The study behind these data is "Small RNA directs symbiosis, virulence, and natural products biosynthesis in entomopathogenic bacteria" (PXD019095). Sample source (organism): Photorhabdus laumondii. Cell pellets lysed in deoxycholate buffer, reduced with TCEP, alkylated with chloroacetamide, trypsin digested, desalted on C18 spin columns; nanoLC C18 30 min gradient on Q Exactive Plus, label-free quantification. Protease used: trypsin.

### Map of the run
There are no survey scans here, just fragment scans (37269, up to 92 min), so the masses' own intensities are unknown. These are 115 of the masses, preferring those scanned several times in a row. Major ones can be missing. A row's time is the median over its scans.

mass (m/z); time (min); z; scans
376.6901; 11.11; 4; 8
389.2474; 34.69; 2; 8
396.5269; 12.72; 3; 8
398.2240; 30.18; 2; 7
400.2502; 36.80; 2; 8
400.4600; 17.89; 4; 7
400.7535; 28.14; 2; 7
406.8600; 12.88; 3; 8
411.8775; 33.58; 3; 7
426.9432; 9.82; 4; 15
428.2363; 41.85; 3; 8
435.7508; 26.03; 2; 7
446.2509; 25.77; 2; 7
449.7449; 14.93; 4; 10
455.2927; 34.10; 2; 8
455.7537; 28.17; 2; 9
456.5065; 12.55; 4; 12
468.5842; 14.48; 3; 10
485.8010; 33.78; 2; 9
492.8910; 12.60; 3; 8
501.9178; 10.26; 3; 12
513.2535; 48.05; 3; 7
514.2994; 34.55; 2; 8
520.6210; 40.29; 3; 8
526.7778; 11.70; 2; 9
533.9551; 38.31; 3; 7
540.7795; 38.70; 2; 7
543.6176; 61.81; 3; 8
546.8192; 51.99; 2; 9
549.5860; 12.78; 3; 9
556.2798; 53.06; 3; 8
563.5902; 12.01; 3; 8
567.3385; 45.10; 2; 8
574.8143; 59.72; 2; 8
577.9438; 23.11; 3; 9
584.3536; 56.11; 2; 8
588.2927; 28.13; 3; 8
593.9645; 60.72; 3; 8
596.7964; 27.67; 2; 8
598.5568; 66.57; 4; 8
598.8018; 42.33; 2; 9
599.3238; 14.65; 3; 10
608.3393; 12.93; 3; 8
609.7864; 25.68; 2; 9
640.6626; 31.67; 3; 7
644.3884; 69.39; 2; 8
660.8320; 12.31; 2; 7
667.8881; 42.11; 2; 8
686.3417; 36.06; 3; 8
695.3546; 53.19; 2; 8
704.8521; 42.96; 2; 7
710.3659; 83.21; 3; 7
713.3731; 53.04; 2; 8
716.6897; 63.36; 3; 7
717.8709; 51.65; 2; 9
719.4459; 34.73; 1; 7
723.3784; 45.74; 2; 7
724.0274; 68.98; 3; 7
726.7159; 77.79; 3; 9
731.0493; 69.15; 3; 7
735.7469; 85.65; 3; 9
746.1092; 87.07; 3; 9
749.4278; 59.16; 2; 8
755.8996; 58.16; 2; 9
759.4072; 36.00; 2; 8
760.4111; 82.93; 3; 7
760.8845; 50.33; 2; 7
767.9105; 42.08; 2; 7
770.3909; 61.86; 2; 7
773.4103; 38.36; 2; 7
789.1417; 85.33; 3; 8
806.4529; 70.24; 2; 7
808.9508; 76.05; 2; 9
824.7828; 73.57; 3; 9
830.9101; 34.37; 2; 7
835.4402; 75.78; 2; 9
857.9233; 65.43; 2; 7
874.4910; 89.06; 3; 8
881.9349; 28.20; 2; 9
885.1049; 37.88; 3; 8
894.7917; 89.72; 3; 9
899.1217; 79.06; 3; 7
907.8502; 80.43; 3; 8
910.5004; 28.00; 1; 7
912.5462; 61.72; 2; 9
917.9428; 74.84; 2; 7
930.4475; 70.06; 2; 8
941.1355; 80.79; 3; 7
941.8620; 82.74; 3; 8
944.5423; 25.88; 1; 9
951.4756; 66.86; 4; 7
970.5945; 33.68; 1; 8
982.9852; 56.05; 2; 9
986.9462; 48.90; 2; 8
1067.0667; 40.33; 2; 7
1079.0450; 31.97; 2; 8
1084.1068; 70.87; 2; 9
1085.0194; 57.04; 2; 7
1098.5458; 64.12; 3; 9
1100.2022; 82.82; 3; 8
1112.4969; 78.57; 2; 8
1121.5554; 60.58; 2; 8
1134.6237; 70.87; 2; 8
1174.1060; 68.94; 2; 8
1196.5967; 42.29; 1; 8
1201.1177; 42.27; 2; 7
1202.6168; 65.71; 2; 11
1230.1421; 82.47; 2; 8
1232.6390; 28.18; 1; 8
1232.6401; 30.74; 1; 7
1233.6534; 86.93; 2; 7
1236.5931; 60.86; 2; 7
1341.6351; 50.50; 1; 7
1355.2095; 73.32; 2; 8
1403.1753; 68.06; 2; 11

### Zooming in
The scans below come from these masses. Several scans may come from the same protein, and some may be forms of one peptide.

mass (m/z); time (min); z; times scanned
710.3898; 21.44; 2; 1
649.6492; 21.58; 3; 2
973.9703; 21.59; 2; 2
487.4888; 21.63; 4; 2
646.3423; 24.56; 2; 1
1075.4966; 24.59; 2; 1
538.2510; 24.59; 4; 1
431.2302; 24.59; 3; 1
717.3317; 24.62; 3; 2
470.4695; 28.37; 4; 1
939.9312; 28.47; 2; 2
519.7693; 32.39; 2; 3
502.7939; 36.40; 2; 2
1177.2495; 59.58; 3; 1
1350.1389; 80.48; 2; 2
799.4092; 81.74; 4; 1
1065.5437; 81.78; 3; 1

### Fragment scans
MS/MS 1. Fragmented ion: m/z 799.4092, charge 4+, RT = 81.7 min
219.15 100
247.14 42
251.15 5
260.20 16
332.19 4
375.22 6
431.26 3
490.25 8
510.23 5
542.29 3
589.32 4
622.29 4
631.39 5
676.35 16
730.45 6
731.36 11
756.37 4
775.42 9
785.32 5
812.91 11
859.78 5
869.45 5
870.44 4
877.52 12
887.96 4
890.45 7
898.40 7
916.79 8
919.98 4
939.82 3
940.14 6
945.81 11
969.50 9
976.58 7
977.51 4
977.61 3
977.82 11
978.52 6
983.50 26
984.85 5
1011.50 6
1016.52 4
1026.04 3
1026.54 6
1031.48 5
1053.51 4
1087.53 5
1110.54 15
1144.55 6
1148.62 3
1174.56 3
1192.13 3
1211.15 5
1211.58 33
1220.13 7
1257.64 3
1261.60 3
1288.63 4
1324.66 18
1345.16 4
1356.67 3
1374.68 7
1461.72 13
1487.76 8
ID: FVLSN(deam)GHGSMLIYSLLHLTGYDVSVDDLK, 0.95
Protein: Transketolase (tkt, A0A6L9JJE9)
Interpreted peaks: y2 at 260.20, y3 at 375.22, y4 at 490.25, y5 at 589.32, y6 at 676.35, y7 at 775.42, y8 at 890.45, y9 at 1053.51, y10 at 1110.54, y11 at 1211.58, y12 at 1324.66, y13 at 1461.72, y13++ at 731.36, y16++ at 887.96, y17++ at 969.50, y18++ at 1026.04, y22++ at 1220.13, y25++ at 1374.68, y25+++ at 916.79, y26+++ at 945.81, y27+++ at 983.50, y28+++ at 1016.52, b2 at 247.14, b7 at 756.37, b10 at 1031.48, b11 at 1144.55, b12 at 1257.64, a2 at 219.15, LH internal at 251.15, y18++ isotope at 1026.54

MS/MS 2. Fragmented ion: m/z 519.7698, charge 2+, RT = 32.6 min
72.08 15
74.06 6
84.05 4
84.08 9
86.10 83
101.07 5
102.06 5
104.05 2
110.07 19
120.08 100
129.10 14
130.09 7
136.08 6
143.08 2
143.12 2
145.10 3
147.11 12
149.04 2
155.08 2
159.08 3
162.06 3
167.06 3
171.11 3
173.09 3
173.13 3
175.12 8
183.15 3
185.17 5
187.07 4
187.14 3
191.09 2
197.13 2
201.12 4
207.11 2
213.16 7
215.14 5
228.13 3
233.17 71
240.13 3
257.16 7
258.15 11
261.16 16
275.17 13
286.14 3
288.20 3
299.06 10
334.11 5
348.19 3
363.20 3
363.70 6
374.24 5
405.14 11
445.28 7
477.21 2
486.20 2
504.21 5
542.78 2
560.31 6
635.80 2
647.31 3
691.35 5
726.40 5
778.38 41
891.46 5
ID: FLSMDAVQK, 0.99
Protein: Transketolase (tkt, A0A6L9JJE9)
Interpreted peaks: y1 at 147.11, y2 at 275.17, y3 at 374.24, y4 at 445.28, y5 at 560.31, y6 at 691.35, y7 at 778.38, y8 at 891.46, b2 at 261.16, b3 at 348.19, y1-H2O at 129.10, y1-NH3 at 130.09, y2-H2O at 257.16, y2-NH3 at 258.15, a2 at 233.17, AV-CO internal at 143.12, DA-CO internal at 159.08, AV internal at 171.11, LS-CO internal at 173.13, DA internal at 187.07, LS internal at 201.12, VQ internal at 228.13, DAV internal at 286.14, SMD internal at 334.11, SMDA internal at 405.14, imm V at 72.08, imm Q-NH3 at 84.05, imm K-NH3 at 84.08, imm L/I at 86.10, imm Q at 101.07, imm M at 104.05, imm F at 120.08

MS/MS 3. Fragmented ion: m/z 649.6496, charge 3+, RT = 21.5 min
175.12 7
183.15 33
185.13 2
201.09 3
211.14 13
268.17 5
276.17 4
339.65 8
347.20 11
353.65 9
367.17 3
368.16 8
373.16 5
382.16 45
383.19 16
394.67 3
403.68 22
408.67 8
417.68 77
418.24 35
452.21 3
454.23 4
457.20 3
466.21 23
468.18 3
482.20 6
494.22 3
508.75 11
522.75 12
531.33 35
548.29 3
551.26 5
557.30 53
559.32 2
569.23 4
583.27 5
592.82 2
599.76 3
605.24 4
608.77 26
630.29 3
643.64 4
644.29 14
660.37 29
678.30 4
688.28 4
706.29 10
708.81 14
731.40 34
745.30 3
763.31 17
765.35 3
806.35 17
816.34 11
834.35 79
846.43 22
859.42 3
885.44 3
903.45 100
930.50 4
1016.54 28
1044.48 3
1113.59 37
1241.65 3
ID: AGTHDSHGAPLGDAEIAATR, 0.99
Protein: Transketolase (tkt, A0A6L9JJE9)
Interpreted peaks: y1 at 175.12, y2 at 276.17, y3 at 347.20, y4 at 418.24, y5 at 531.33, y6 at 660.37, y7 at 731.40, y8 at 846.43, y9 at 903.45, y10 at 1016.54, y11 at 1113.59, y11++ at 557.30, y12++ at 592.82, y13 at 1241.65, y17++ at 859.42, b4 at 367.17, b5 at 482.20, b6 at 569.23, b7 at 706.29, b7++ at 353.65, b8 at 763.31, b8++ at 382.16, b9 at 834.35, b9++ at 417.68, b10++ at 466.21, b11 at 1044.48, b11++ at 522.75, b12++ at 551.26, b13++ at 608.77, b14++ at 644.29, b15++ at 708.81, b16++ at 765.35, y9-H2O at 885.44, y11-H2O++ at 548.29, b7-H2O at 688.28, b8-H2O at 745.30, b8-H2O++ at 373.16, b9-H2O at 816.34, b9-H2O++ at 408.67, b10-H2O++ at 457.20, a7 at 678.30, a9 at 806.35, p-H2O+++ at 643.64, PL-CO internal at 183.15, IA internal at 185.13, AE internal at 201.09, PL internal at 211.14, PLG internal at 268.17, PLGD internal at 383.19, PLGDA internal at 454.23, PLGDAE internal at 583.27

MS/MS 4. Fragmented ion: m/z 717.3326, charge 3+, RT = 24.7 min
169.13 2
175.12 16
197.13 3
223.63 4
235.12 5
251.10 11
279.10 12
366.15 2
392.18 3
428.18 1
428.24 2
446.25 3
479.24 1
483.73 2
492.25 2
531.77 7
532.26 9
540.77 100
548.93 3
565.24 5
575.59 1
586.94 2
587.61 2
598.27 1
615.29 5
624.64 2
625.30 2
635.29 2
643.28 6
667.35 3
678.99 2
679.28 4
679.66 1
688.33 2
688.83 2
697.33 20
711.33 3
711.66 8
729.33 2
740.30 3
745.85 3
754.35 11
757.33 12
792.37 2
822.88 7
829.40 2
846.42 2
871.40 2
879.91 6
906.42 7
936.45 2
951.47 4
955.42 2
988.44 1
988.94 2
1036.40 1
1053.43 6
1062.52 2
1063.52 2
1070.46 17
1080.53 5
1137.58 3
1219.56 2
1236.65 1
ID: DYLNHNPTDPHWVDRDR, 0.99
Protein: Transketolase (tkt, A0A6L9JJE9)
Interpreted peaks: y1 at 175.12, y3 at 446.25, y3++ at 223.63, y6 at 846.42, y7++ at 492.25, y8 at 1080.53, y8++ at 540.77, y11++ at 697.33, y12++ at 754.35, y13++ at 822.88, y14++ at 879.91, y14+++ at 586.94, y15++ at 936.45, y15+++ at 624.64, y16+++ at 678.99, b2 at 279.10, b3 at 392.18, b5 at 643.28, b6 at 757.33, b8 at 955.42, b9 at 1070.46, b16++ at 988.44, y3-H2O at 428.24, y6-NH3 at 829.40, y7-NH3++ at 483.73, y8-H2O at 1062.52, y8-H2O++ at 531.77, y8-NH3++ at 532.26, y11-H2O++ at 688.33, y11-NH3++ at 688.83, y14-NH3++ at 871.40, b6-NH3 at 740.30, b9-NH3 at 1053.43, a2 at 251.10, a5 at 615.29, a6 at 729.33, p-H2O+++ at 711.33, p-NH3+++ at 711.66, PH internal at 235.12, NHN internal at 366.15, NPTD internal at 428.18, LNHN internal at 479.24, PHWVD internal at 635.29, b16++ isotope at 988.94

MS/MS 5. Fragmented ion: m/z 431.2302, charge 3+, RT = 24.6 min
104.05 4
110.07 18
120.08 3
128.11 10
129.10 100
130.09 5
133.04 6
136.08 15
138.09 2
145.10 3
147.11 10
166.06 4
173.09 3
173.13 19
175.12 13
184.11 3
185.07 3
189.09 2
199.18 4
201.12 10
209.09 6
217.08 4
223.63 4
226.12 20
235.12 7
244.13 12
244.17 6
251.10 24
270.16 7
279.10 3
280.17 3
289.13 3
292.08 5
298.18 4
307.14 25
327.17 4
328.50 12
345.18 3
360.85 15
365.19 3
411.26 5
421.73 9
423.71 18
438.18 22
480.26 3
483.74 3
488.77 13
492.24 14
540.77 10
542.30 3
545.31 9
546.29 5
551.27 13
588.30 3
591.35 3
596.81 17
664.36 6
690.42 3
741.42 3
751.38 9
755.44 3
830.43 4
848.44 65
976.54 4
ID: VTDKPSLLMC(cam)K, 0.99
Protein: Transketolase (tkt, A0A6L9JJE9)
Interpreted peaks: y1 at 147.11, y2 at 307.14, y3 at 438.18, y4 at 551.27, y5 at 664.36, y6 at 751.38, y7 at 848.44, y8 at 976.54, y8++ at 488.77, y10++ at 596.81, b2 at 201.12, b7 at 741.42, y1-H2O at 129.10, y1-NH3 at 130.09, y2-H2O at 289.13, y7-H2O at 830.43, y8-NH3++ at 480.26, a2 at 173.13, TDK-H2O internal at 327.17, TDK internal at 345.18, PSLL internal at 411.26, PSLLM internal at 542.30, imm M at 104.05, imm C(cam) at 133.04

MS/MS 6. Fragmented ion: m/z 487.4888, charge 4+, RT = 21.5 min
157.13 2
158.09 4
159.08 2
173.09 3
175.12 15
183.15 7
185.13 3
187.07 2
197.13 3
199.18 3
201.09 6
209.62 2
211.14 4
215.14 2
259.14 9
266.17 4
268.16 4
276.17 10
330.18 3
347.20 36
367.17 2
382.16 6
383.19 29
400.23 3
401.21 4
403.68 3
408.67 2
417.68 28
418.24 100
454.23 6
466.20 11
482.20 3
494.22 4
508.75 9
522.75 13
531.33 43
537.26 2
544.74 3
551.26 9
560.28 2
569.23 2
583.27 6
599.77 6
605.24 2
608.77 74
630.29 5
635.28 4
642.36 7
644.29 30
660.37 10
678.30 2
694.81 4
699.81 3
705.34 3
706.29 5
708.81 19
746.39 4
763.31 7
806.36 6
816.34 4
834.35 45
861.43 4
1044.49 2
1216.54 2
Same neutral mass as scan 3, at another charge and at about the same time. The peaks in common include scan 3's b14++, b15++, y1, y2, y3, y4, y5 and y6.
ID: AGTHDSHGAPLGDAEIAATR, 0.99
Protein: Transketolase (tkt, A0A6L9JJE9)
Interpreted peaks: y1 at 175.12, y2 at 276.17, y3 at 347.20, y4 at 418.24, y4++ at 209.62, y5 at 531.33, y5++ at 266.17, y6 at 660.37, b4 at 367.17, b5 at 482.20, b6 at 569.23, b7 at 706.29, b8 at 763.31, b8++ at 382.16, b9 at 834.35, b9++ at 417.68, b10++ at 466.20, b11 at 1044.49, b11++ at 522.75, b12++ at 551.26, b13 at 1216.54, b13++ at 608.77, b14++ at 644.29, b15++ at 708.81, y1-NH3 at 158.09, y2-NH3 at 259.14, y3-NH3 at 330.18, y4-H2O at 400.23, y4-NH3 at 401.21, y6-H2O at 642.36, b9-H2O at 816.34, b9-H2O++ at 408.67, b13-H2O++ at 599.77, b14-H2O++ at 635.28, b15-H2O++ at 699.81, a7 at 678.30, a9 at 806.36, IA-CO internal at 157.13, GT internal at 159.08, AT internal at 173.09, PL-CO internal at 183.15, IA internal at 185.13, DA internal at 187.07, AE internal at 201.09, PL internal at 211.14, PLG internal at 268.16, PLGD internal at 383.19, PLGDA internal at 454.23, PLGDAE internal at 583.27

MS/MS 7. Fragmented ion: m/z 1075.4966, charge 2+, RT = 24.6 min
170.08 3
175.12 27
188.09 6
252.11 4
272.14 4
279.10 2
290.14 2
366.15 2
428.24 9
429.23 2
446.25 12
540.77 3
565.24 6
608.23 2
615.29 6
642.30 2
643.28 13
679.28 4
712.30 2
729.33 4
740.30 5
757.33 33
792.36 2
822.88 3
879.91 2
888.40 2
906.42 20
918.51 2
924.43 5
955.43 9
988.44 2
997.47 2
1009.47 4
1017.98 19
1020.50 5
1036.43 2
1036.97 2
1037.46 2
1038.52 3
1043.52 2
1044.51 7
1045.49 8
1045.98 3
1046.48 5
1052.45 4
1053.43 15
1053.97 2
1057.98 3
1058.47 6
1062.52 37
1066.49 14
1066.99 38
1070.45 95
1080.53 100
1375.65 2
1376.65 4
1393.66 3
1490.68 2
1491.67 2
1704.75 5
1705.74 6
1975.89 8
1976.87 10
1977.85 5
Same neutral mass as scan 4, in a different charge state and at about the same time. Recurring here: scan 4's b9, b16++, y1, y3, y8, y8++, y13++ and y14++.
ID: DYLNHNPTDPHWVDRDR, 0.99
Protein: Transketolase (tkt, A0A6L9JJE9)
Interpreted peaks: y1 at 175.12, y2 at 290.14, y3 at 446.25, y8 at 1080.53, y8++ at 540.77, y11 at 1393.66, y13++ at 822.88, y14++ at 879.91, y16++ at 1017.98, b2 at 279.10, b5 at 643.28, b6 at 757.33, b8 at 955.43, b9 at 1070.45, b14 at 1704.75, b16 at 1975.89, b16++ at 988.44, y2-H2O at 272.14, y3-H2O at 428.24, y8-H2O at 1062.52, y11-H2O at 1375.65, y11-NH3 at 1376.65, y16-NH3++ at 1009.47, b6-NH3 at 740.30, b9-H2O at 1052.45, b9-NH3 at 1053.43, a5 at 615.29, a6 at 729.33, p-H2O++ at 1066.49, p-NH3++ at 1066.99, NH internal at 252.11, NHN internal at 366.15, y3-H2O isotope at 429.23, b14 isotope at 1705.74, b16 isotope at 1976.87, b16 2nd isotope at 1977.85

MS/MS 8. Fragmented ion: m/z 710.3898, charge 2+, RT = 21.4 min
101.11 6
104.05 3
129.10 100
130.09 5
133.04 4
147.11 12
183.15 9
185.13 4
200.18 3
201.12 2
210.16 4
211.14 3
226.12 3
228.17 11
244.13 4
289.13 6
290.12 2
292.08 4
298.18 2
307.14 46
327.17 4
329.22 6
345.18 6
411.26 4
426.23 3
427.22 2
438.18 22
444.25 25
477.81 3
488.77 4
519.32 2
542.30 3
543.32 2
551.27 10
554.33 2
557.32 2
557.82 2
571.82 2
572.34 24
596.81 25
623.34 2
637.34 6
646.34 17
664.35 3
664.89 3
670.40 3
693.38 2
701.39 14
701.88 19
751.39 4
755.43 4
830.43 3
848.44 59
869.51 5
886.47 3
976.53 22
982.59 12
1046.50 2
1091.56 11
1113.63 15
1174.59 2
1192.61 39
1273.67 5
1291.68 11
Relative to scan 5, the neutral mass is about 128.10 Da heavier. The peaks in common include scan 5's y3, y4, y5, y6, y7, y8, y8++ and y10++. Shifted by that mass: scan 5's b2 to 329.22 (b3 here), b7 to 869.51 (b8 here).
ID: KVTDKPSLLMC(cam)K, 0.99
Protein: Transketolase (tkt, A0A6L9JJE9)
Interpreted peaks: y1 at 147.11, y2 at 307.14, y3 at 438.18, y4 at 551.27, y5 at 664.35, y6 at 751.39, y7 at 848.44, y8 at 976.53, y8++ at 488.77, y9 at 1091.56, y10 at 1192.61, y10++ at 596.81, y11 at 1291.68, y11++ at 646.34, b2 at 228.17, b3 at 329.22, b4 at 444.25, b5 at 572.34, b8 at 869.51, b9 at 982.59, b10 at 1113.63, b10++ at 557.32, b11 at 1273.67, b11++ at 637.34, y1-H2O at 129.10, y1-NH3 at 130.09, y2-H2O at 289.13, y2-NH3 at 290.12, y7-H2O at 830.43, y10-H2O at 1174.59, b2-H2O at 210.16, b2-NH3 at 211.14, b4-H2O at 426.23, b4-NH3 at 427.22, b5-H2O at 554.33, a1 at 101.11, a2 at 200.18, p-H2O++ at 701.39, VT internal at 201.12, DK internal at 244.13, MC(cam) internal at 292.08, PSL internal at 298.18, TDK-H2O internal at 327.17, TDK internal at 345.18, PSLL internal at 411.26, PSLLM internal at 542.30, imm M at 104.05, imm C(cam) at 133.04, b10++ isotope at 557.82, p-H2O++ isotope at 701.88

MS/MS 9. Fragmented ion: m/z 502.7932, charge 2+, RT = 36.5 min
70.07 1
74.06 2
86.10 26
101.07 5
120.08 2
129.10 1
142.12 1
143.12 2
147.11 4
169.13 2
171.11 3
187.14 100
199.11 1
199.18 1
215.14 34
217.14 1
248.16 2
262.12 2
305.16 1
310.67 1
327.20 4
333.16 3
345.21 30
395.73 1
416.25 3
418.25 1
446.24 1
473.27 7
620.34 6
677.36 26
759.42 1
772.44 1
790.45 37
ID: TIIGFGAPTK, 0.99
Protein: Transketolase (tkt, A0A6L9JJE9)
Interpreted peaks: y1 at 147.11, y2 at 248.16, y3 at 345.21, y4 at 416.25, y5 at 473.27, y6 at 620.34, y6++ at 310.67, y7 at 677.36, y8 at 790.45, y8++ at 395.73, b2 at 215.14, y1-H2O at 129.10, y3-H2O at 327.20, y8-H2O at 772.44, a1 at 74.06, a2 at 187.14, IG-CO internal at 143.12, IG internal at 171.11, PT internal at 199.11, GFG internal at 262.12, GFGA internal at 333.16, imm P at 70.07, imm L/I at 86.10, imm F at 120.08

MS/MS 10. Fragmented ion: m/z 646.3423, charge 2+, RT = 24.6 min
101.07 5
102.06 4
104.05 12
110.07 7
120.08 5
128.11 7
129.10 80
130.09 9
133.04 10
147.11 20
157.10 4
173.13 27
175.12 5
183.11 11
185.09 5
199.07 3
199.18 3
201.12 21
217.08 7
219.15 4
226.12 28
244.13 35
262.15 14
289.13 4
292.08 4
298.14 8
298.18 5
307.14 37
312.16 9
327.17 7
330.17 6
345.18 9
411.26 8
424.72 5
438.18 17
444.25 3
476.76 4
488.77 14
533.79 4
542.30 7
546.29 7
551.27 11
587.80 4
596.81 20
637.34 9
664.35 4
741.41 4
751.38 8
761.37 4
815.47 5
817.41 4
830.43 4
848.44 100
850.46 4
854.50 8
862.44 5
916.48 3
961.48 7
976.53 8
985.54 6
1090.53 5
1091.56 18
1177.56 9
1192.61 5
Same neutral mass as scan 5, in a different charge state and at about the same time. The peaks in common include that scan's y3, y4, y5, y6, y7, y8, y8++ and y10++.
ID: VTDKPSLLMC(cam)K, 0.99
Protein: Transketolase (tkt, A0A6L9JJE9)
Interpreted peaks: y1 at 147.11, y2 at 307.14, y3 at 438.18, y4 at 551.27, y5 at 664.35, y6 at 751.38, y7 at 848.44, y7++ at 424.72, y8 at 976.53, y8++ at 488.77, y9 at 1091.56, y9++ at 546.29, y10 at 1192.61, y10++ at 596.81, b2 at 201.12, b4 at 444.25, b7 at 741.41, b8 at 854.50, b9 at 985.54, y1-H2O at 129.10, y1-NH3 at 130.09, y2-H2O at 289.13, y7-H2O at 830.43, y10-H2O++ at 587.80, b2-H2O at 183.11, b3-H2O at 298.14, a2 at 173.13, p-H2O++ at 637.34, PS-CO internal at 157.10, PS internal at 185.09, TD-H2O internal at 199.07, TD internal at 217.08, DK internal at 244.13, MC(cam) internal at 292.08, PSL internal at 298.18, TDK-H2O internal at 327.17, TDK internal at 345.18, PSLL internal at 411.26, PSLLM internal at 542.30, imm M at 104.05, imm C(cam) at 133.04
Likely also present: ISELSEEQIDK/2 at m/z 645.82, with b3 at 330.17, y6 at 761.37, y8 at 961.48, y9 at 1090.53, y10 at 1177.56

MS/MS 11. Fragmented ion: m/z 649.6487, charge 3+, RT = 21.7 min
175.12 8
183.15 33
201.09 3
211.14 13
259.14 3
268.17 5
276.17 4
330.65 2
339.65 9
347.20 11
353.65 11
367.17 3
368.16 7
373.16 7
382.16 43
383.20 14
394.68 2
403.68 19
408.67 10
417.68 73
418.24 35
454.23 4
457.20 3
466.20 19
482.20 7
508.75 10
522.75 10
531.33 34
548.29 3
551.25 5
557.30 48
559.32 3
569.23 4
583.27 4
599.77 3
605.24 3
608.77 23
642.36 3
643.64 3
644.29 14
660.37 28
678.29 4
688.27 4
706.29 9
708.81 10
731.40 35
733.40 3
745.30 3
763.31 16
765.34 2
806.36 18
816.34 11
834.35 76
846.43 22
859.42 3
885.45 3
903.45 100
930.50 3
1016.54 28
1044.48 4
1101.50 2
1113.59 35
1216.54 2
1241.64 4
The same neutral mass as scan 6, in a different charge state and at about the same time. Recurring here: that scan's b14++, b15++, y1, y2, y3, y4, y5 and y6.
ID: AGTHDSHGAPLGDAEIAATR, 0.99
Protein: Transketolase (tkt, A0A6L9JJE9)
Interpreted peaks: y1 at 175.12, y2 at 276.17, y3 at 347.20, y4 at 418.24, y5 at 531.33, y6 at 660.37, y7 at 731.40, y8 at 846.43, y9 at 903.45, y10 at 1016.54, y11 at 1113.59, y11++ at 557.30, y13 at 1241.64, y17++ at 859.42, b4 at 367.17, b5 at 482.20, b6 at 569.23, b7 at 706.29, b7++ at 353.65, b8 at 763.31, b8++ at 382.16, b9 at 834.35, b9++ at 417.68, b10++ at 466.20, b11 at 1044.48, b11++ at 522.75, b12 at 1101.50, b12++ at 551.25, b13 at 1216.54, b13++ at 608.77, b14++ at 644.29, b15++ at 708.81, y2-NH3 at 259.14, y6-H2O at 642.36, y9-H2O at 885.45, y11-H2O++ at 548.29, b7-H2O at 688.27, b8-H2O at 745.30, b8-H2O++ at 373.16, b9-H2O at 816.34, b9-H2O++ at 408.67, b10-H2O++ at 457.20, b13-H2O++ at 599.77, a7 at 678.29, a9 at 806.36, p-H2O+++ at 643.64, PL-CO internal at 183.15, AE internal at 201.09, PL internal at 211.14, PLG internal at 268.17, PLGD internal at 383.20, PLGDA internal at 454.23, PLGDAE internal at 583.27

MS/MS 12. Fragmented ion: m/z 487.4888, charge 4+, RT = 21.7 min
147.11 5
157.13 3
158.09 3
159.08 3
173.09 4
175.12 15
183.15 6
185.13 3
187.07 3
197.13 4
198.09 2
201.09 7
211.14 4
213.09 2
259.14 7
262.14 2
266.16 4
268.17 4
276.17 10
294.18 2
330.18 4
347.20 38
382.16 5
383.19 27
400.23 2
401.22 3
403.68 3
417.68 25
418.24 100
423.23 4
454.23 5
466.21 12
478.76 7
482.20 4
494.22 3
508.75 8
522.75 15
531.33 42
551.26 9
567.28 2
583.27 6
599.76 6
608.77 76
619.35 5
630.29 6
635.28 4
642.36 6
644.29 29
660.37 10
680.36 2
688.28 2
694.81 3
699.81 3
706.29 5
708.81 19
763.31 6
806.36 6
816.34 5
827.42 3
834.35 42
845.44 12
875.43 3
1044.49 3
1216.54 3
Same precursor as scan 6 and at about the same time. Shared peaks include that scan's b15++, y1, y2, y3, y4, y5, y5++ and y6.
ID: AGTHDSHGAPLGDAEIAATR, 0.99
Protein: Transketolase (tkt, A0A6L9JJE9)
Interpreted peaks: y1 at 175.12, y2 at 276.17, y3 at 347.20, y4 at 418.24, y5 at 531.33, y5++ at 266.16, y6 at 660.37, b5 at 482.20, b7 at 706.29, b8 at 763.31, b8++ at 382.16, b9 at 834.35, b9++ at 417.68, b10++ at 466.21, b11 at 1044.49, b11++ at 522.75, b12++ at 551.26, b13 at 1216.54, b13++ at 608.77, b14++ at 644.29, b15++ at 708.81, y1-NH3 at 158.09, y2-NH3 at 259.14, y3-NH3 at 330.18, y4-H2O at 400.23, y4-NH3 at 401.22, y6-H2O at 642.36, b7-H2O at 688.28, b9-H2O at 816.34, b13-H2O++ at 599.76, b14-H2O++ at 635.28, b15-H2O++ at 699.81, a9 at 806.36, IA-CO internal at 157.13, GT internal at 159.08, AT internal at 173.09, PL-CO internal at 183.15, IA internal at 185.13, DA internal at 187.07, AE internal at 201.09, PL internal at 211.14, PLG internal at 268.17, PLGD internal at 383.19, PLGDA internal at 454.23, PLGDAE internal at 583.27

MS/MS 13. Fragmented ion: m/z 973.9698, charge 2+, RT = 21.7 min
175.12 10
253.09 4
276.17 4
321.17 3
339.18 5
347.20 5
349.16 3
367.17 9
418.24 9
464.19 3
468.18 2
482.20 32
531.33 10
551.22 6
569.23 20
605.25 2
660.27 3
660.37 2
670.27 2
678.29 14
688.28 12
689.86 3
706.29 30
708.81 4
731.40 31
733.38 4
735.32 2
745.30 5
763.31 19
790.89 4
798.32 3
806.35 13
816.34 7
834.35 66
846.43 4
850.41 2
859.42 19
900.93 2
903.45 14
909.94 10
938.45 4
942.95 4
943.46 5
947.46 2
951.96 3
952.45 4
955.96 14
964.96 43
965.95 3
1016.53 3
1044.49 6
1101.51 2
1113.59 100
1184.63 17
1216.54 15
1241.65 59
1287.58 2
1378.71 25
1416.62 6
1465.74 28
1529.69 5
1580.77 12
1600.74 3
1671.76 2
The same neutral mass as scan 11, at another charge and at about the same time. Shared peaks include that scan's y6, y7, y8, y9, y10, y11, y13 and y17++.
ID: AGTHDSHGAPLGDAEIAATR, 0.99
Protein: Transketolase (tkt, A0A6L9JJE9)
Interpreted peaks: y1 at 175.12, y2 at 276.17, y3 at 347.20, y4 at 418.24, y5 at 531.33, y6 at 660.37, y7 at 731.40, y8 at 846.43, y9 at 903.45, y10 at 1016.53, y11 at 1113.59, y12 at 1184.63, y13 at 1241.65, y14 at 1378.71, y14++ at 689.86, y15 at 1465.74, y15++ at 733.38, y16 at 1580.77, y16++ at 790.89, y17++ at 859.42, y18++ at 909.94, y19++ at 938.45, b4 at 367.17, b5 at 482.20, b6 at 569.23, b7 at 706.29, b8 at 763.31, b9 at 834.35, b11 at 1044.49, b12 at 1101.51, b13 at 1216.54, b14 at 1287.58, b15 at 1416.62, b15++ at 708.81, b16 at 1529.69, b17 at 1600.74, b18 at 1671.76, y17-H2O++ at 850.41, y18-H2O++ at 900.93, b4-H2O at 349.16, b5-H2O at 464.19, b6-H2O at 551.22, b7-H2O at 688.28, b8-H2O at 745.30, b9-H2O at 816.34, a4 at 339.18, a7 at 678.29, a8 at 735.32, a9 at 806.35, p-H2O++ at 964.96, HD internal at 253.09

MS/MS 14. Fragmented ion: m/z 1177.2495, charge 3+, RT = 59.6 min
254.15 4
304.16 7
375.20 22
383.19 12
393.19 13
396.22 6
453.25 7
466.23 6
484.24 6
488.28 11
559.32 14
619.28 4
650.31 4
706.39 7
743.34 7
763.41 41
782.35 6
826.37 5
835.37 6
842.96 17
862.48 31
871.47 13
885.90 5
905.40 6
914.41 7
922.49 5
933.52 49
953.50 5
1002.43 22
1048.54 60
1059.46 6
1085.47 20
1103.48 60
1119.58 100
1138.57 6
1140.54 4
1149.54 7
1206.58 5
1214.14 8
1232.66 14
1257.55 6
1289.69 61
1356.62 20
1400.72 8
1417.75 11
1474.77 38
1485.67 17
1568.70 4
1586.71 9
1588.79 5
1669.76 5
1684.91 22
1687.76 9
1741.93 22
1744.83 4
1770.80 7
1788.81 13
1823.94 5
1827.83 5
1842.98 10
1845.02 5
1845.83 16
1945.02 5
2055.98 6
ID: TPGHPEYGYTPGVETTTGPLGQGIAN(deam)AVGFAIAER, 0.99
Protein: Transketolase (tkt, A0A6L9JJE9)
Interpreted peaks: y2 at 304.16, y3 at 375.20, y4 at 488.28, y5 at 559.32, y6 at 706.39, y7 at 763.41, y8 at 862.48, y9 at 933.52, y10 at 1048.54, y11 at 1119.58, y12 at 1232.66, y13 at 1289.69, y14 at 1417.75, y15 at 1474.77, y17 at 1684.91, y17++ at 842.96, y18 at 1741.93, y18++ at 871.47, y19 at 1842.98, y25++ at 1214.14, b4 at 393.19, b6 at 619.28, b7 at 782.35, b9 at 1002.43, b10 at 1103.48, b12 at 1257.55, b13 at 1356.62, b14 at 1485.67, b14++ at 743.34, b15 at 1586.71, b16 at 1687.76, b17 at 1788.81, b18 at 1845.83, b20 at 2055.98, b23++ at 1149.54, y14-NH3 at 1400.72, b10-H2O at 1085.47, b15-H2O at 1568.70, b16-H2O at 1669.76, b16-H2O++ at 835.37, b17-H2O at 1770.80, b17-H2O++ at 885.90, b18-H2O at 1827.83, b18-H2O++ at 914.41, b23-H2O++ at 1140.54, PGV internal at 254.15, PGVE internal at 383.19, PLGQ internal at 396.22, PLGQG internal at 453.25, PGVET internal at 484.24

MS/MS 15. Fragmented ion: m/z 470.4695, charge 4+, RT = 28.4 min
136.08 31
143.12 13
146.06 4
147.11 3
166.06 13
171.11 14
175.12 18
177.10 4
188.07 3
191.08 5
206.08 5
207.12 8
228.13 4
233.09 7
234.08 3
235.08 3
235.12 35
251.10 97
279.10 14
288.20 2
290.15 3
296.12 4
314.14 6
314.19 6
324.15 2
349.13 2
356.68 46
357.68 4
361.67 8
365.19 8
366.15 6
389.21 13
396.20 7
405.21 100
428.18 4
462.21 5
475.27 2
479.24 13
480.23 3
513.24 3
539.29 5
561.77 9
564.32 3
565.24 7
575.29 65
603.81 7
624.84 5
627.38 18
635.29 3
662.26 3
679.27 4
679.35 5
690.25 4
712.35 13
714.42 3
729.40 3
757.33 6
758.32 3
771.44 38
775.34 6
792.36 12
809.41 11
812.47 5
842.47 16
Compared with scan 4, the neutral mass is about 271.13 Da lighter. The peaks in common include that scan's b2, b6 and y1. Shifted by that mass, divided by the ion's charge: scan 4's y6 to 575.29 (y4 here), y7++ to 356.68 (y5++ here), y8 to 809.41 (y6 here), y8++ to 405.21 (y6++ here), y11++ to 561.77 (y9++ here).
ID: DYLNHNPTDPHWVDR, 0.99
Protein: Transketolase (tkt, A0A6L9JJE9)
Interpreted peaks: y1 at 175.12, y2 at 290.15, y3 at 389.21, y4 at 575.29, y5 at 712.35, y5++ at 356.68, y6 at 809.41, y6++ at 405.21, y8++ at 513.24, y9++ at 561.77, b2 at 279.10, b6 at 757.33, y6-H2O++ at 396.20, a2 at 251.10, PH-CO internal at 207.12, PH internal at 235.12, PTD-H2O internal at 296.12, PTD internal at 314.14, HW internal at 324.15, LNH internal at 365.19, NHN internal at 366.15, NPTD internal at 428.18, LNHN internal at 479.24, PHWVD internal at 635.29, imm Y at 136.08, LNHN internal isotope at 480.23, b6 isotope at 758.32
Likely also present: VAGSPLEIR/2 at m/z 471.28, with b2 at 171.11, b3 at 228.13, y2 at 288.20, y5 at 627.38, y6 at 714.42, y7 at 771.44, y8 at 842.47

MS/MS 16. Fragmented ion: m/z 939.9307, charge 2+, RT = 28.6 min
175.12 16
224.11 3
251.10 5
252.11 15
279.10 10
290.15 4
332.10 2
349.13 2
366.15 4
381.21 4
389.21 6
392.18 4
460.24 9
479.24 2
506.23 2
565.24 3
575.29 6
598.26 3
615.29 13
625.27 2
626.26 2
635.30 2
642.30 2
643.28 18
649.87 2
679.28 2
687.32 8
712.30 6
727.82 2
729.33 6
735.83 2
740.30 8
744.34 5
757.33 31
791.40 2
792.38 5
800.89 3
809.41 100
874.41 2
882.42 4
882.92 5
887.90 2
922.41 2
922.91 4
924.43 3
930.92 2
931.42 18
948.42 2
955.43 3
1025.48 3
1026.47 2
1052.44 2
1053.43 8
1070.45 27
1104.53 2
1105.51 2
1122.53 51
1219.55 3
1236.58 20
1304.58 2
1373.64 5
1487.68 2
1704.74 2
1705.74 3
Same neutral mass as scan 15, in a different charge state and at about the same time. The peaks in common include scan 15's b2, b6, y1, y2, y3, y4 and y6.
ID: DYLNHNPTDPHWVDR, 0.99
Protein: Transketolase (tkt, A0A6L9JJE9)
Interpreted peaks: y1 at 175.12, y2 at 290.15, y3 at 389.21, y4 at 575.29, y6 at 809.41, y7 at 924.43, y8 at 1025.48, y9 at 1122.53, y10 at 1236.58, y11 at 1373.64, y11++ at 687.32, y12 at 1487.68, y12++ at 744.34, y13++ at 800.89, y14++ at 882.42, b2 at 279.10, b3 at 392.18, b4 at 506.23, b5 at 643.28, b6 at 757.33, b8 at 955.43, b9 at 1070.45, b14 at 1704.74, y6-H2O at 791.40, y6-NH3 at 792.38, y9-H2O at 1104.53, y9-NH3 at 1105.51, y10-NH3 at 1219.55, y12-NH3++ at 735.83, b5-H2O at 625.27, b5-NH3 at 626.26, b6-NH3 at 740.30, b9-H2O at 1052.44, b9-NH3 at 1053.43, a2 at 251.10, a5 at 615.29, a6 at 729.33, p-H2O++ at 930.92, p-NH3++ at 931.42, NH-CO internal at 224.11, NH internal at 252.11, NHN internal at 366.15, LNHN internal at 479.24, PHWVD internal at 635.30, y14++ isotope at 882.92, y8 isotope at 1026.47, b14 isotope at 1705.74

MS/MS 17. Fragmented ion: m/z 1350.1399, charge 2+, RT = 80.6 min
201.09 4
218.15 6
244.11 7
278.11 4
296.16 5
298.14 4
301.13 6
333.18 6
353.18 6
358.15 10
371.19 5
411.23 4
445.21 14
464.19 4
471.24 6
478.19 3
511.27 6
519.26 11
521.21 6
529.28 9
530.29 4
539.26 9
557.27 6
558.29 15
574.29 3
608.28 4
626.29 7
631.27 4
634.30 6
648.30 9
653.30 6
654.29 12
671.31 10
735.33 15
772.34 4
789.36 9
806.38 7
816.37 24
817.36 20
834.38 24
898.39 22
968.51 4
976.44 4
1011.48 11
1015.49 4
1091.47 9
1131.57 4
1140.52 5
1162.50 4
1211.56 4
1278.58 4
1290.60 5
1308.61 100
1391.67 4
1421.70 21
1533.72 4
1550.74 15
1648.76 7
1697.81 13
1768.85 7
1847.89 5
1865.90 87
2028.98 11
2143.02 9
ID: EALGWNYPAFEIPAEIYSEWDAK, 0.99
Protein: Transketolase (tkt, A0A6L9JJE9)
Interpreted peaks: y2 at 218.15, y3 at 333.18, y4 at 519.26, y5 at 648.30, y6 at 735.33, y7 at 898.39, y8 at 1011.48, y9 at 1140.52, y10 at 1211.56, y11 at 1308.61, y12 at 1421.70, y13 at 1550.74, y14 at 1697.81, y15 at 1768.85, y16 at 1865.90, y17 at 2028.98, y18 at 2143.02, b2 at 201.09, b4 at 371.19, b5 at 557.27, b6 at 671.31, b7 at 834.38, b11 at 1278.58, b12 at 1391.67, y5-NH3 at 631.27, y11-H2O at 1290.60, y13-NH3 at 1533.72, y16-H2O at 1847.89, b3-H2O at 296.16, b4-H2O at 353.18, b5-H2O at 539.26, b6-H2O at 653.30, b6-NH3 at 654.29, b7-H2O at 816.37, b7-NH3 at 817.36, a5 at 529.28, a7 at 806.38, GW internal at 244.11, NY internal at 278.11, PAE internal at 298.14, WN internal at 301.13, GWN internal at 358.15, EIPA internal at 411.23, PAFE internal at 445.21, WNY internal at 464.19, LGWN internal at 471.24, GWNY internal at 521.21, PAFEI internal at 558.29, PAEIY internal at 574.29

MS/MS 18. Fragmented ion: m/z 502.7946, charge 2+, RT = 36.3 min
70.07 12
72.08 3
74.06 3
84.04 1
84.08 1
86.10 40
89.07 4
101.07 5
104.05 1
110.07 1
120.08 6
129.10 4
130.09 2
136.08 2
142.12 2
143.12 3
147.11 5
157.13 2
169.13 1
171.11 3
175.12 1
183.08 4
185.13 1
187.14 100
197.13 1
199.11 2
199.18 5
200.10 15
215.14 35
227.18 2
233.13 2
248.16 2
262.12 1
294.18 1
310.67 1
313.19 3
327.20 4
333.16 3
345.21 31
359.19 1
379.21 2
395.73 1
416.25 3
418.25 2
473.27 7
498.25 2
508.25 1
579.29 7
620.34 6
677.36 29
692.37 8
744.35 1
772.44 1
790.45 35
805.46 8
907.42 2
The same precursor as scan 9 and at about the same time. The peaks in common include scan 9's y3, y4, y5, y6, y6++, y7, y8 and y8++.
ID: TIIGFGAPTK, 0.99
Protein: Transketolase (tkt, A0A6L9JJE9)
Interpreted peaks: y1 at 147.11, y2 at 248.16, y3 at 345.21, y4 at 416.25, y5 at 473.27, y6 at 620.34, y6++ at 310.67, y7 at 677.36, y8 at 790.45, y8++ at 395.73, b2 at 215.14, y1-H2O at 129.10, y1-NH3 at 130.09, y3-H2O at 327.20, y8-H2O at 772.44, b2-H2O at 197.13, a1 at 74.06, a2 at 187.14, IG-CO internal at 143.12, IG internal at 171.11, PT internal at 199.11, II-CO internal at 199.18, II internal at 227.18, GFG internal at 262.12, GFGA internal at 333.16, imm P at 70.07, imm K-NH3 at 84.08, imm L/I at 86.10, imm F at 120.08
Likely also present: AQIIAEFGR/2 at m/z 502.78, with y1 at 175.12, b2 at 200.10, b3 at 313.19, y3 at 379.21, y4 at 508.25, y5 at 579.29, y6 at 692.37, y7 at 805.46

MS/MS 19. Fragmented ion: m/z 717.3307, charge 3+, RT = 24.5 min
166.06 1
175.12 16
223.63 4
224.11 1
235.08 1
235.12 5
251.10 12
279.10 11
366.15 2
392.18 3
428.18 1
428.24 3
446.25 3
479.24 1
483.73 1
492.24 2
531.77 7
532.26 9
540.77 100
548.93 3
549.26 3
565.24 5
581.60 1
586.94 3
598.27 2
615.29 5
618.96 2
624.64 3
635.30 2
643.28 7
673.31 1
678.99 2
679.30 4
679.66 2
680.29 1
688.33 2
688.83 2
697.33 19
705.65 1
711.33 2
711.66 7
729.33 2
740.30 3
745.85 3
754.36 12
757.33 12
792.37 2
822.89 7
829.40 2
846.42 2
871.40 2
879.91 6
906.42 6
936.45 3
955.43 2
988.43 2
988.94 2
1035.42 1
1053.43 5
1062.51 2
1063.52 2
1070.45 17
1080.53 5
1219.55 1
Same precursor as scan 4 and at about the same time. Recurring here: scan 4's y11++, y12++, y13++, y14++, y14+++, y15++, y15+++ and y16+++.
ID: DYLNHNPTDPHWVDRDR, 0.99
Protein: Transketolase (tkt, A0A6L9JJE9)
Interpreted peaks: y1 at 175.12, y3 at 446.25, y3++ at 223.63, y6 at 846.42, y7++ at 492.24, y8 at 1080.53, y8++ at 540.77, y11++ at 697.33, y12++ at 754.36, y13++ at 822.89, y14++ at 879.91, y14+++ at 586.94, y15++ at 936.45, y15+++ at 624.64, y16+++ at 678.99, b2 at 279.10, b3 at 392.18, b5 at 643.28, b6 at 757.33, b8 at 955.43, b9 at 1070.45, b16++ at 988.43, y3-H2O at 428.24, y6-NH3 at 829.40, y7-NH3++ at 483.73, y8-NH3 at 1063.52, y8-H2O++ at 531.77, y8-NH3++ at 532.26, y11-H2O++ at 688.33, y11-NH3++ at 688.83, y14-NH3++ at 871.40, b6-NH3 at 740.30, b9-NH3 at 1053.43, a2 at 251.10, a5 at 615.29, a6 at 729.33, p-H2O+++ at 711.33, p-NH3+++ at 711.66, PH internal at 235.12, NHN internal at 366.15, NPTD internal at 428.18, LNHN internal at 479.24, PHWVD internal at 635.30, b16++ isotope at 988.94

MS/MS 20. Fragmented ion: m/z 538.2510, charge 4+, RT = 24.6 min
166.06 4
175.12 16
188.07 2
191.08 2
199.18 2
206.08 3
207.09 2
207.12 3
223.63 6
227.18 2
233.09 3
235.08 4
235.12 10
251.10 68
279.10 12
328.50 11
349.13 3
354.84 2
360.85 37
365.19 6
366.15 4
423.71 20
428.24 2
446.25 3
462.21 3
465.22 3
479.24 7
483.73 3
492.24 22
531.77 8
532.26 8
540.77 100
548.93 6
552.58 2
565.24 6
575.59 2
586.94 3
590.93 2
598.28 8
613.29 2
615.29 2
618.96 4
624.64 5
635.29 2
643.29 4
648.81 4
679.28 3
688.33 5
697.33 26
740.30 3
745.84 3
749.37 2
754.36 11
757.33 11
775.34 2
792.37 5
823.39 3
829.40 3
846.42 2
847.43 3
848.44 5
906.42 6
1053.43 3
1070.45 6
The same neutral mass as scan 4, in a different charge state and at about the same time. The peaks in common include scan 4's y3++, y6, y7++, y8++, y11++, y12++, y14+++ and y15+++.
ID: DYLNHNPTDPHWVDRDR, 0.99
Protein: Transketolase (tkt, A0A6L9JJE9)
Interpreted peaks: y1 at 175.12, y3 at 446.25, y3++ at 223.63, y6 at 846.42, y6++ at 423.71, y7++ at 492.24, y7+++ at 328.50, y8++ at 540.77, y8+++ at 360.85, y9++ at 598.28, y10++ at 648.81, y11++ at 697.33, y11+++ at 465.22, y12++ at 754.36, y13+++ at 548.93, y14+++ at 586.94, y15+++ at 624.64, b2 at 279.10, b5 at 643.29, b6 at 757.33, b9 at 1070.45, y3-H2O at 428.24, y6-NH3 at 829.40, y7-NH3++ at 483.73, y8-H2O++ at 531.77, y8-NH3++ at 532.26, y11-H2O++ at 688.33, b6-NH3 at 740.30, b9-NH3 at 1053.43, a2 at 251.10, a5 at 615.29, PH-CO internal at 207.12, PH internal at 235.12, LNH internal at 365.19, NHN internal at 366.15, LNHN internal at 479.24, PHWVD internal at 635.29

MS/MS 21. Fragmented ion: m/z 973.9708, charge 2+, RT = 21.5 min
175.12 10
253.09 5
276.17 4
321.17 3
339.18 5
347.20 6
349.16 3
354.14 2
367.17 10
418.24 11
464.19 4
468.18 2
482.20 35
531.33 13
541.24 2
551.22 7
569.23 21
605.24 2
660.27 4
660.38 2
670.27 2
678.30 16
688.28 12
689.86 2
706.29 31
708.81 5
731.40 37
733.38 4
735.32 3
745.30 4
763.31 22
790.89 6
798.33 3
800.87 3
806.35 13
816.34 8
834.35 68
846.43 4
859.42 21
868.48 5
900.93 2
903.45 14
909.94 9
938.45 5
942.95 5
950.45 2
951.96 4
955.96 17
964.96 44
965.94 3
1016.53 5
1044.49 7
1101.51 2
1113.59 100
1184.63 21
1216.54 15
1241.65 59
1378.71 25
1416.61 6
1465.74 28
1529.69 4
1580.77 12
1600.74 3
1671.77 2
Same neutral mass as scan 3, at another charge and at about the same time. Shared peaks include scan 3's y5, y7, y8, y9, y10, y11, y13 and y17++.
ID: AGTHDSHGAPLGDAEIAATR, 0.99
Protein: Transketolase (tkt, A0A6L9JJE9)
Interpreted peaks: y1 at 175.12, y2 at 276.17, y3 at 347.20, y4 at 418.24, y5 at 531.33, y7 at 731.40, y8 at 846.43, y9 at 903.45, y10 at 1016.53, y11 at 1113.59, y12 at 1184.63, y13 at 1241.65, y14 at 1378.71, y14++ at 689.86, y15 at 1465.74, y16 at 1580.77, y16++ at 790.89, y17++ at 859.42, y18++ at 909.94, y19++ at 938.45, b4 at 367.17, b5 at 482.20, b6 at 569.23, b7 at 706.29, b8 at 763.31, b9 at 834.35, b11 at 1044.49, b12 at 1101.51, b13 at 1216.54, b15 at 1416.61, b15++ at 708.81, b16 at 1529.69, b17 at 1600.74, b17++ at 800.87, b18 at 1671.77, y18-H2O++ at 900.93, b4-H2O at 349.16, b5-H2O at 464.19, b6-H2O at 551.22, b7-H2O at 688.28, b8-H2O at 745.30, b9-H2O at 816.34, a4 at 339.18, a6 at 541.24, a7 at 678.30, a8 at 735.32, a9 at 806.35, p-H2O++ at 964.96, HD internal at 253.09, THD internal at 354.14

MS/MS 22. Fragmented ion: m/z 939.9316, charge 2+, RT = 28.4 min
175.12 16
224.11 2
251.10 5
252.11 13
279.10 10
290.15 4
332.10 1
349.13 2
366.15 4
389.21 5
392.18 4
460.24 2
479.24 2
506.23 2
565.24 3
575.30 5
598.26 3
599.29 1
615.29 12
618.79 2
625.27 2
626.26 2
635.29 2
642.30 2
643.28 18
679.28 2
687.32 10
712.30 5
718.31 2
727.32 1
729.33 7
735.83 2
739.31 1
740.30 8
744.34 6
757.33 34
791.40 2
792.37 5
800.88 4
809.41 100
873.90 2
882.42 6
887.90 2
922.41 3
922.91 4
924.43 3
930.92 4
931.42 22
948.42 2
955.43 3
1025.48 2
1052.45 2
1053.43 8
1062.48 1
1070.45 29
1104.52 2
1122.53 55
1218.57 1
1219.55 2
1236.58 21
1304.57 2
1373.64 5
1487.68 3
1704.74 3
Same neutral mass as scan 15, in a different charge state and at about the same time. The peaks in common include scan 15's b2, b6, y1, y2, y3, y4 and y6.
ID: DYLNHNPTDPHWVDR, 0.99
Protein: Transketolase (tkt, A0A6L9JJE9)
Interpreted peaks: y1 at 175.12, y2 at 290.15, y3 at 389.21, y4 at 575.30, y6 at 809.41, y7 at 924.43, y8 at 1025.48, y9 at 1122.53, y10 at 1236.58, y10++ at 618.79, y11 at 1373.64, y11++ at 687.32, y12 at 1487.68, y12++ at 744.34, y13++ at 800.88, y14++ at 882.42, b2 at 279.10, b3 at 392.18, b4 at 506.23, b5 at 643.28, b6 at 757.33, b8 at 955.43, b9 at 1070.45, b11 at 1304.57, b14 at 1704.74, y6-H2O at 791.40, y6-NH3 at 792.37, y9-H2O at 1104.52, y10-H2O at 1218.57, y10-NH3 at 1219.55, y12-NH3++ at 735.83, y14-NH3++ at 873.90, b5-H2O at 625.27, b5-NH3 at 626.26, b6-H2O at 739.31, b6-NH3 at 740.30, b9-H2O at 1052.45, b9-NH3 at 1053.43, a2 at 251.10, a5 at 615.29, a6 at 729.33, p-H2O++ at 930.92, p-NH3++ at 931.42, NH-CO internal at 224.11, NH internal at 252.11, NHN internal at 366.15, LNHN internal at 479.24, PHWVD internal at 635.29

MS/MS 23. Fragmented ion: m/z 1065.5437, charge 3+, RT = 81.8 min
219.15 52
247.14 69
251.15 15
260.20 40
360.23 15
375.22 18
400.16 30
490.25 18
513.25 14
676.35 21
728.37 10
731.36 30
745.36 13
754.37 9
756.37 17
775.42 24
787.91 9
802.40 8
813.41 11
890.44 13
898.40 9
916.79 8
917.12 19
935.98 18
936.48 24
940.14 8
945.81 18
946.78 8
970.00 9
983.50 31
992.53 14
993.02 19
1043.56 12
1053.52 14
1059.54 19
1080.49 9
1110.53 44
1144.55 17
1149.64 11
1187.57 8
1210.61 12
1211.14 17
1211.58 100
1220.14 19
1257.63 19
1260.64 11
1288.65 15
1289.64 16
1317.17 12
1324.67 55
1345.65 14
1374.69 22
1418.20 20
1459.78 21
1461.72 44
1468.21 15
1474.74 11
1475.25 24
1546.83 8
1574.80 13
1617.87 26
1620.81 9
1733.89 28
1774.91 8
The same neutral mass as scan 1, at another charge and at about the same time. The peaks in common include scan 1's y11, y12, y13, y13++, y22++, y25++, y26+++ and y27+++.
ID: FVLSN(deam)GHGSMLIYSLLHLTGYDVSVDDLK, 0.98
Protein: Transketolase (tkt, A0A6L9JJE9)
Interpreted peaks: y2 at 260.20, y3 at 375.22, y4 at 490.25, y6 at 676.35, y7 at 775.42, y8 at 890.44, y9 at 1053.52, y10 at 1110.53, y11 at 1211.58, y12 at 1324.67, y13 at 1461.72, y13++ at 731.36, y14 at 1574.80, y14++ at 787.91, y16 at 1774.91, y22++ at 1220.14, y23++ at 1288.65, y24++ at 1317.17, y25++ at 1374.69, y26++ at 1418.20, y26+++ at 945.81, y27++ at 1474.74, y27+++ at 983.50, b2 at 247.14, b3 at 360.23, b7 at 756.37, b11 at 1144.55, b12 at 1257.63, b14++ at 754.37, b15 at 1620.81, b16 at 1733.89, b17++ at 935.98, b18++ at 992.53, b22++ at 1210.61, b27++ at 1468.21, b14-H2O++ at 745.36, b15-NH3++ at 802.40, a2 at 219.15, a7 at 728.37, p-H2O+++ at 1059.54, LH internal at 251.15, b17++ isotope at 936.48, b18++ isotope at 993.02, y27++ isotope at 1475.25

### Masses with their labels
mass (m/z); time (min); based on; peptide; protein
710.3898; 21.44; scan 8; KVTDKPSLLMC(cam)K; tkt
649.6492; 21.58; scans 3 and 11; AGTHDSHGAPLGDAEIAATR; tkt
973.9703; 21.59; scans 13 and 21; AGTHDSHGAPLGDAEIAATR; tkt
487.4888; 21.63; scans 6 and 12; AGTHDSHGAPLGDAEIAATR; tkt
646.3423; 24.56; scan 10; VTDKPSLLMC(cam)K; tkt
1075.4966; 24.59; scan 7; DYLNHNPTDPHWVDRDR; tkt
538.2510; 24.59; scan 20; DYLNHNPTDPHWVDRDR; tkt
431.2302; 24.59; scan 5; VTDKPSLLMC(cam)K; tkt
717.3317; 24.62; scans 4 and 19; DYLNHNPTDPHWVDRDR; tkt
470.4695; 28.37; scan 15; DYLNHNPTDPHWVDR; tkt
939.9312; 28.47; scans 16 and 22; DYLNHNPTDPHWVDR; tkt
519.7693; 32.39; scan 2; FLSMDAVQK; tkt
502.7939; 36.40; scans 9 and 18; TIIGFGAPTK; tkt
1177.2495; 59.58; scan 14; TPGHPEYGYTPGVETTTGPLGQGIAN(deam)AVGFAIAER; tkt
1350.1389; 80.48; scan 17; EALGWNYPAFEIPAEIYSEWDAK; tkt
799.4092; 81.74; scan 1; FVLSN(deam)GHGSMLIYSLLHLTGYDVSVDDLK; tkt
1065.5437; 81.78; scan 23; FVLSN(deam)GHGSMLIYSLLHLTGYDVSVDDLK; tkt

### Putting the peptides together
- Scans 1, 2, 3, 4, 5, 6, 7, 8, 9, 10, 11, 12, 13, 14, 15, 16, 17, 18, 19, 20, 21, 22 and 23: 10 peptides of Transketolase (tkt, A0A6L9JJE9). These scans cover residues 13-21, 43-88, 97-131 and 233-297 of its 664 residues.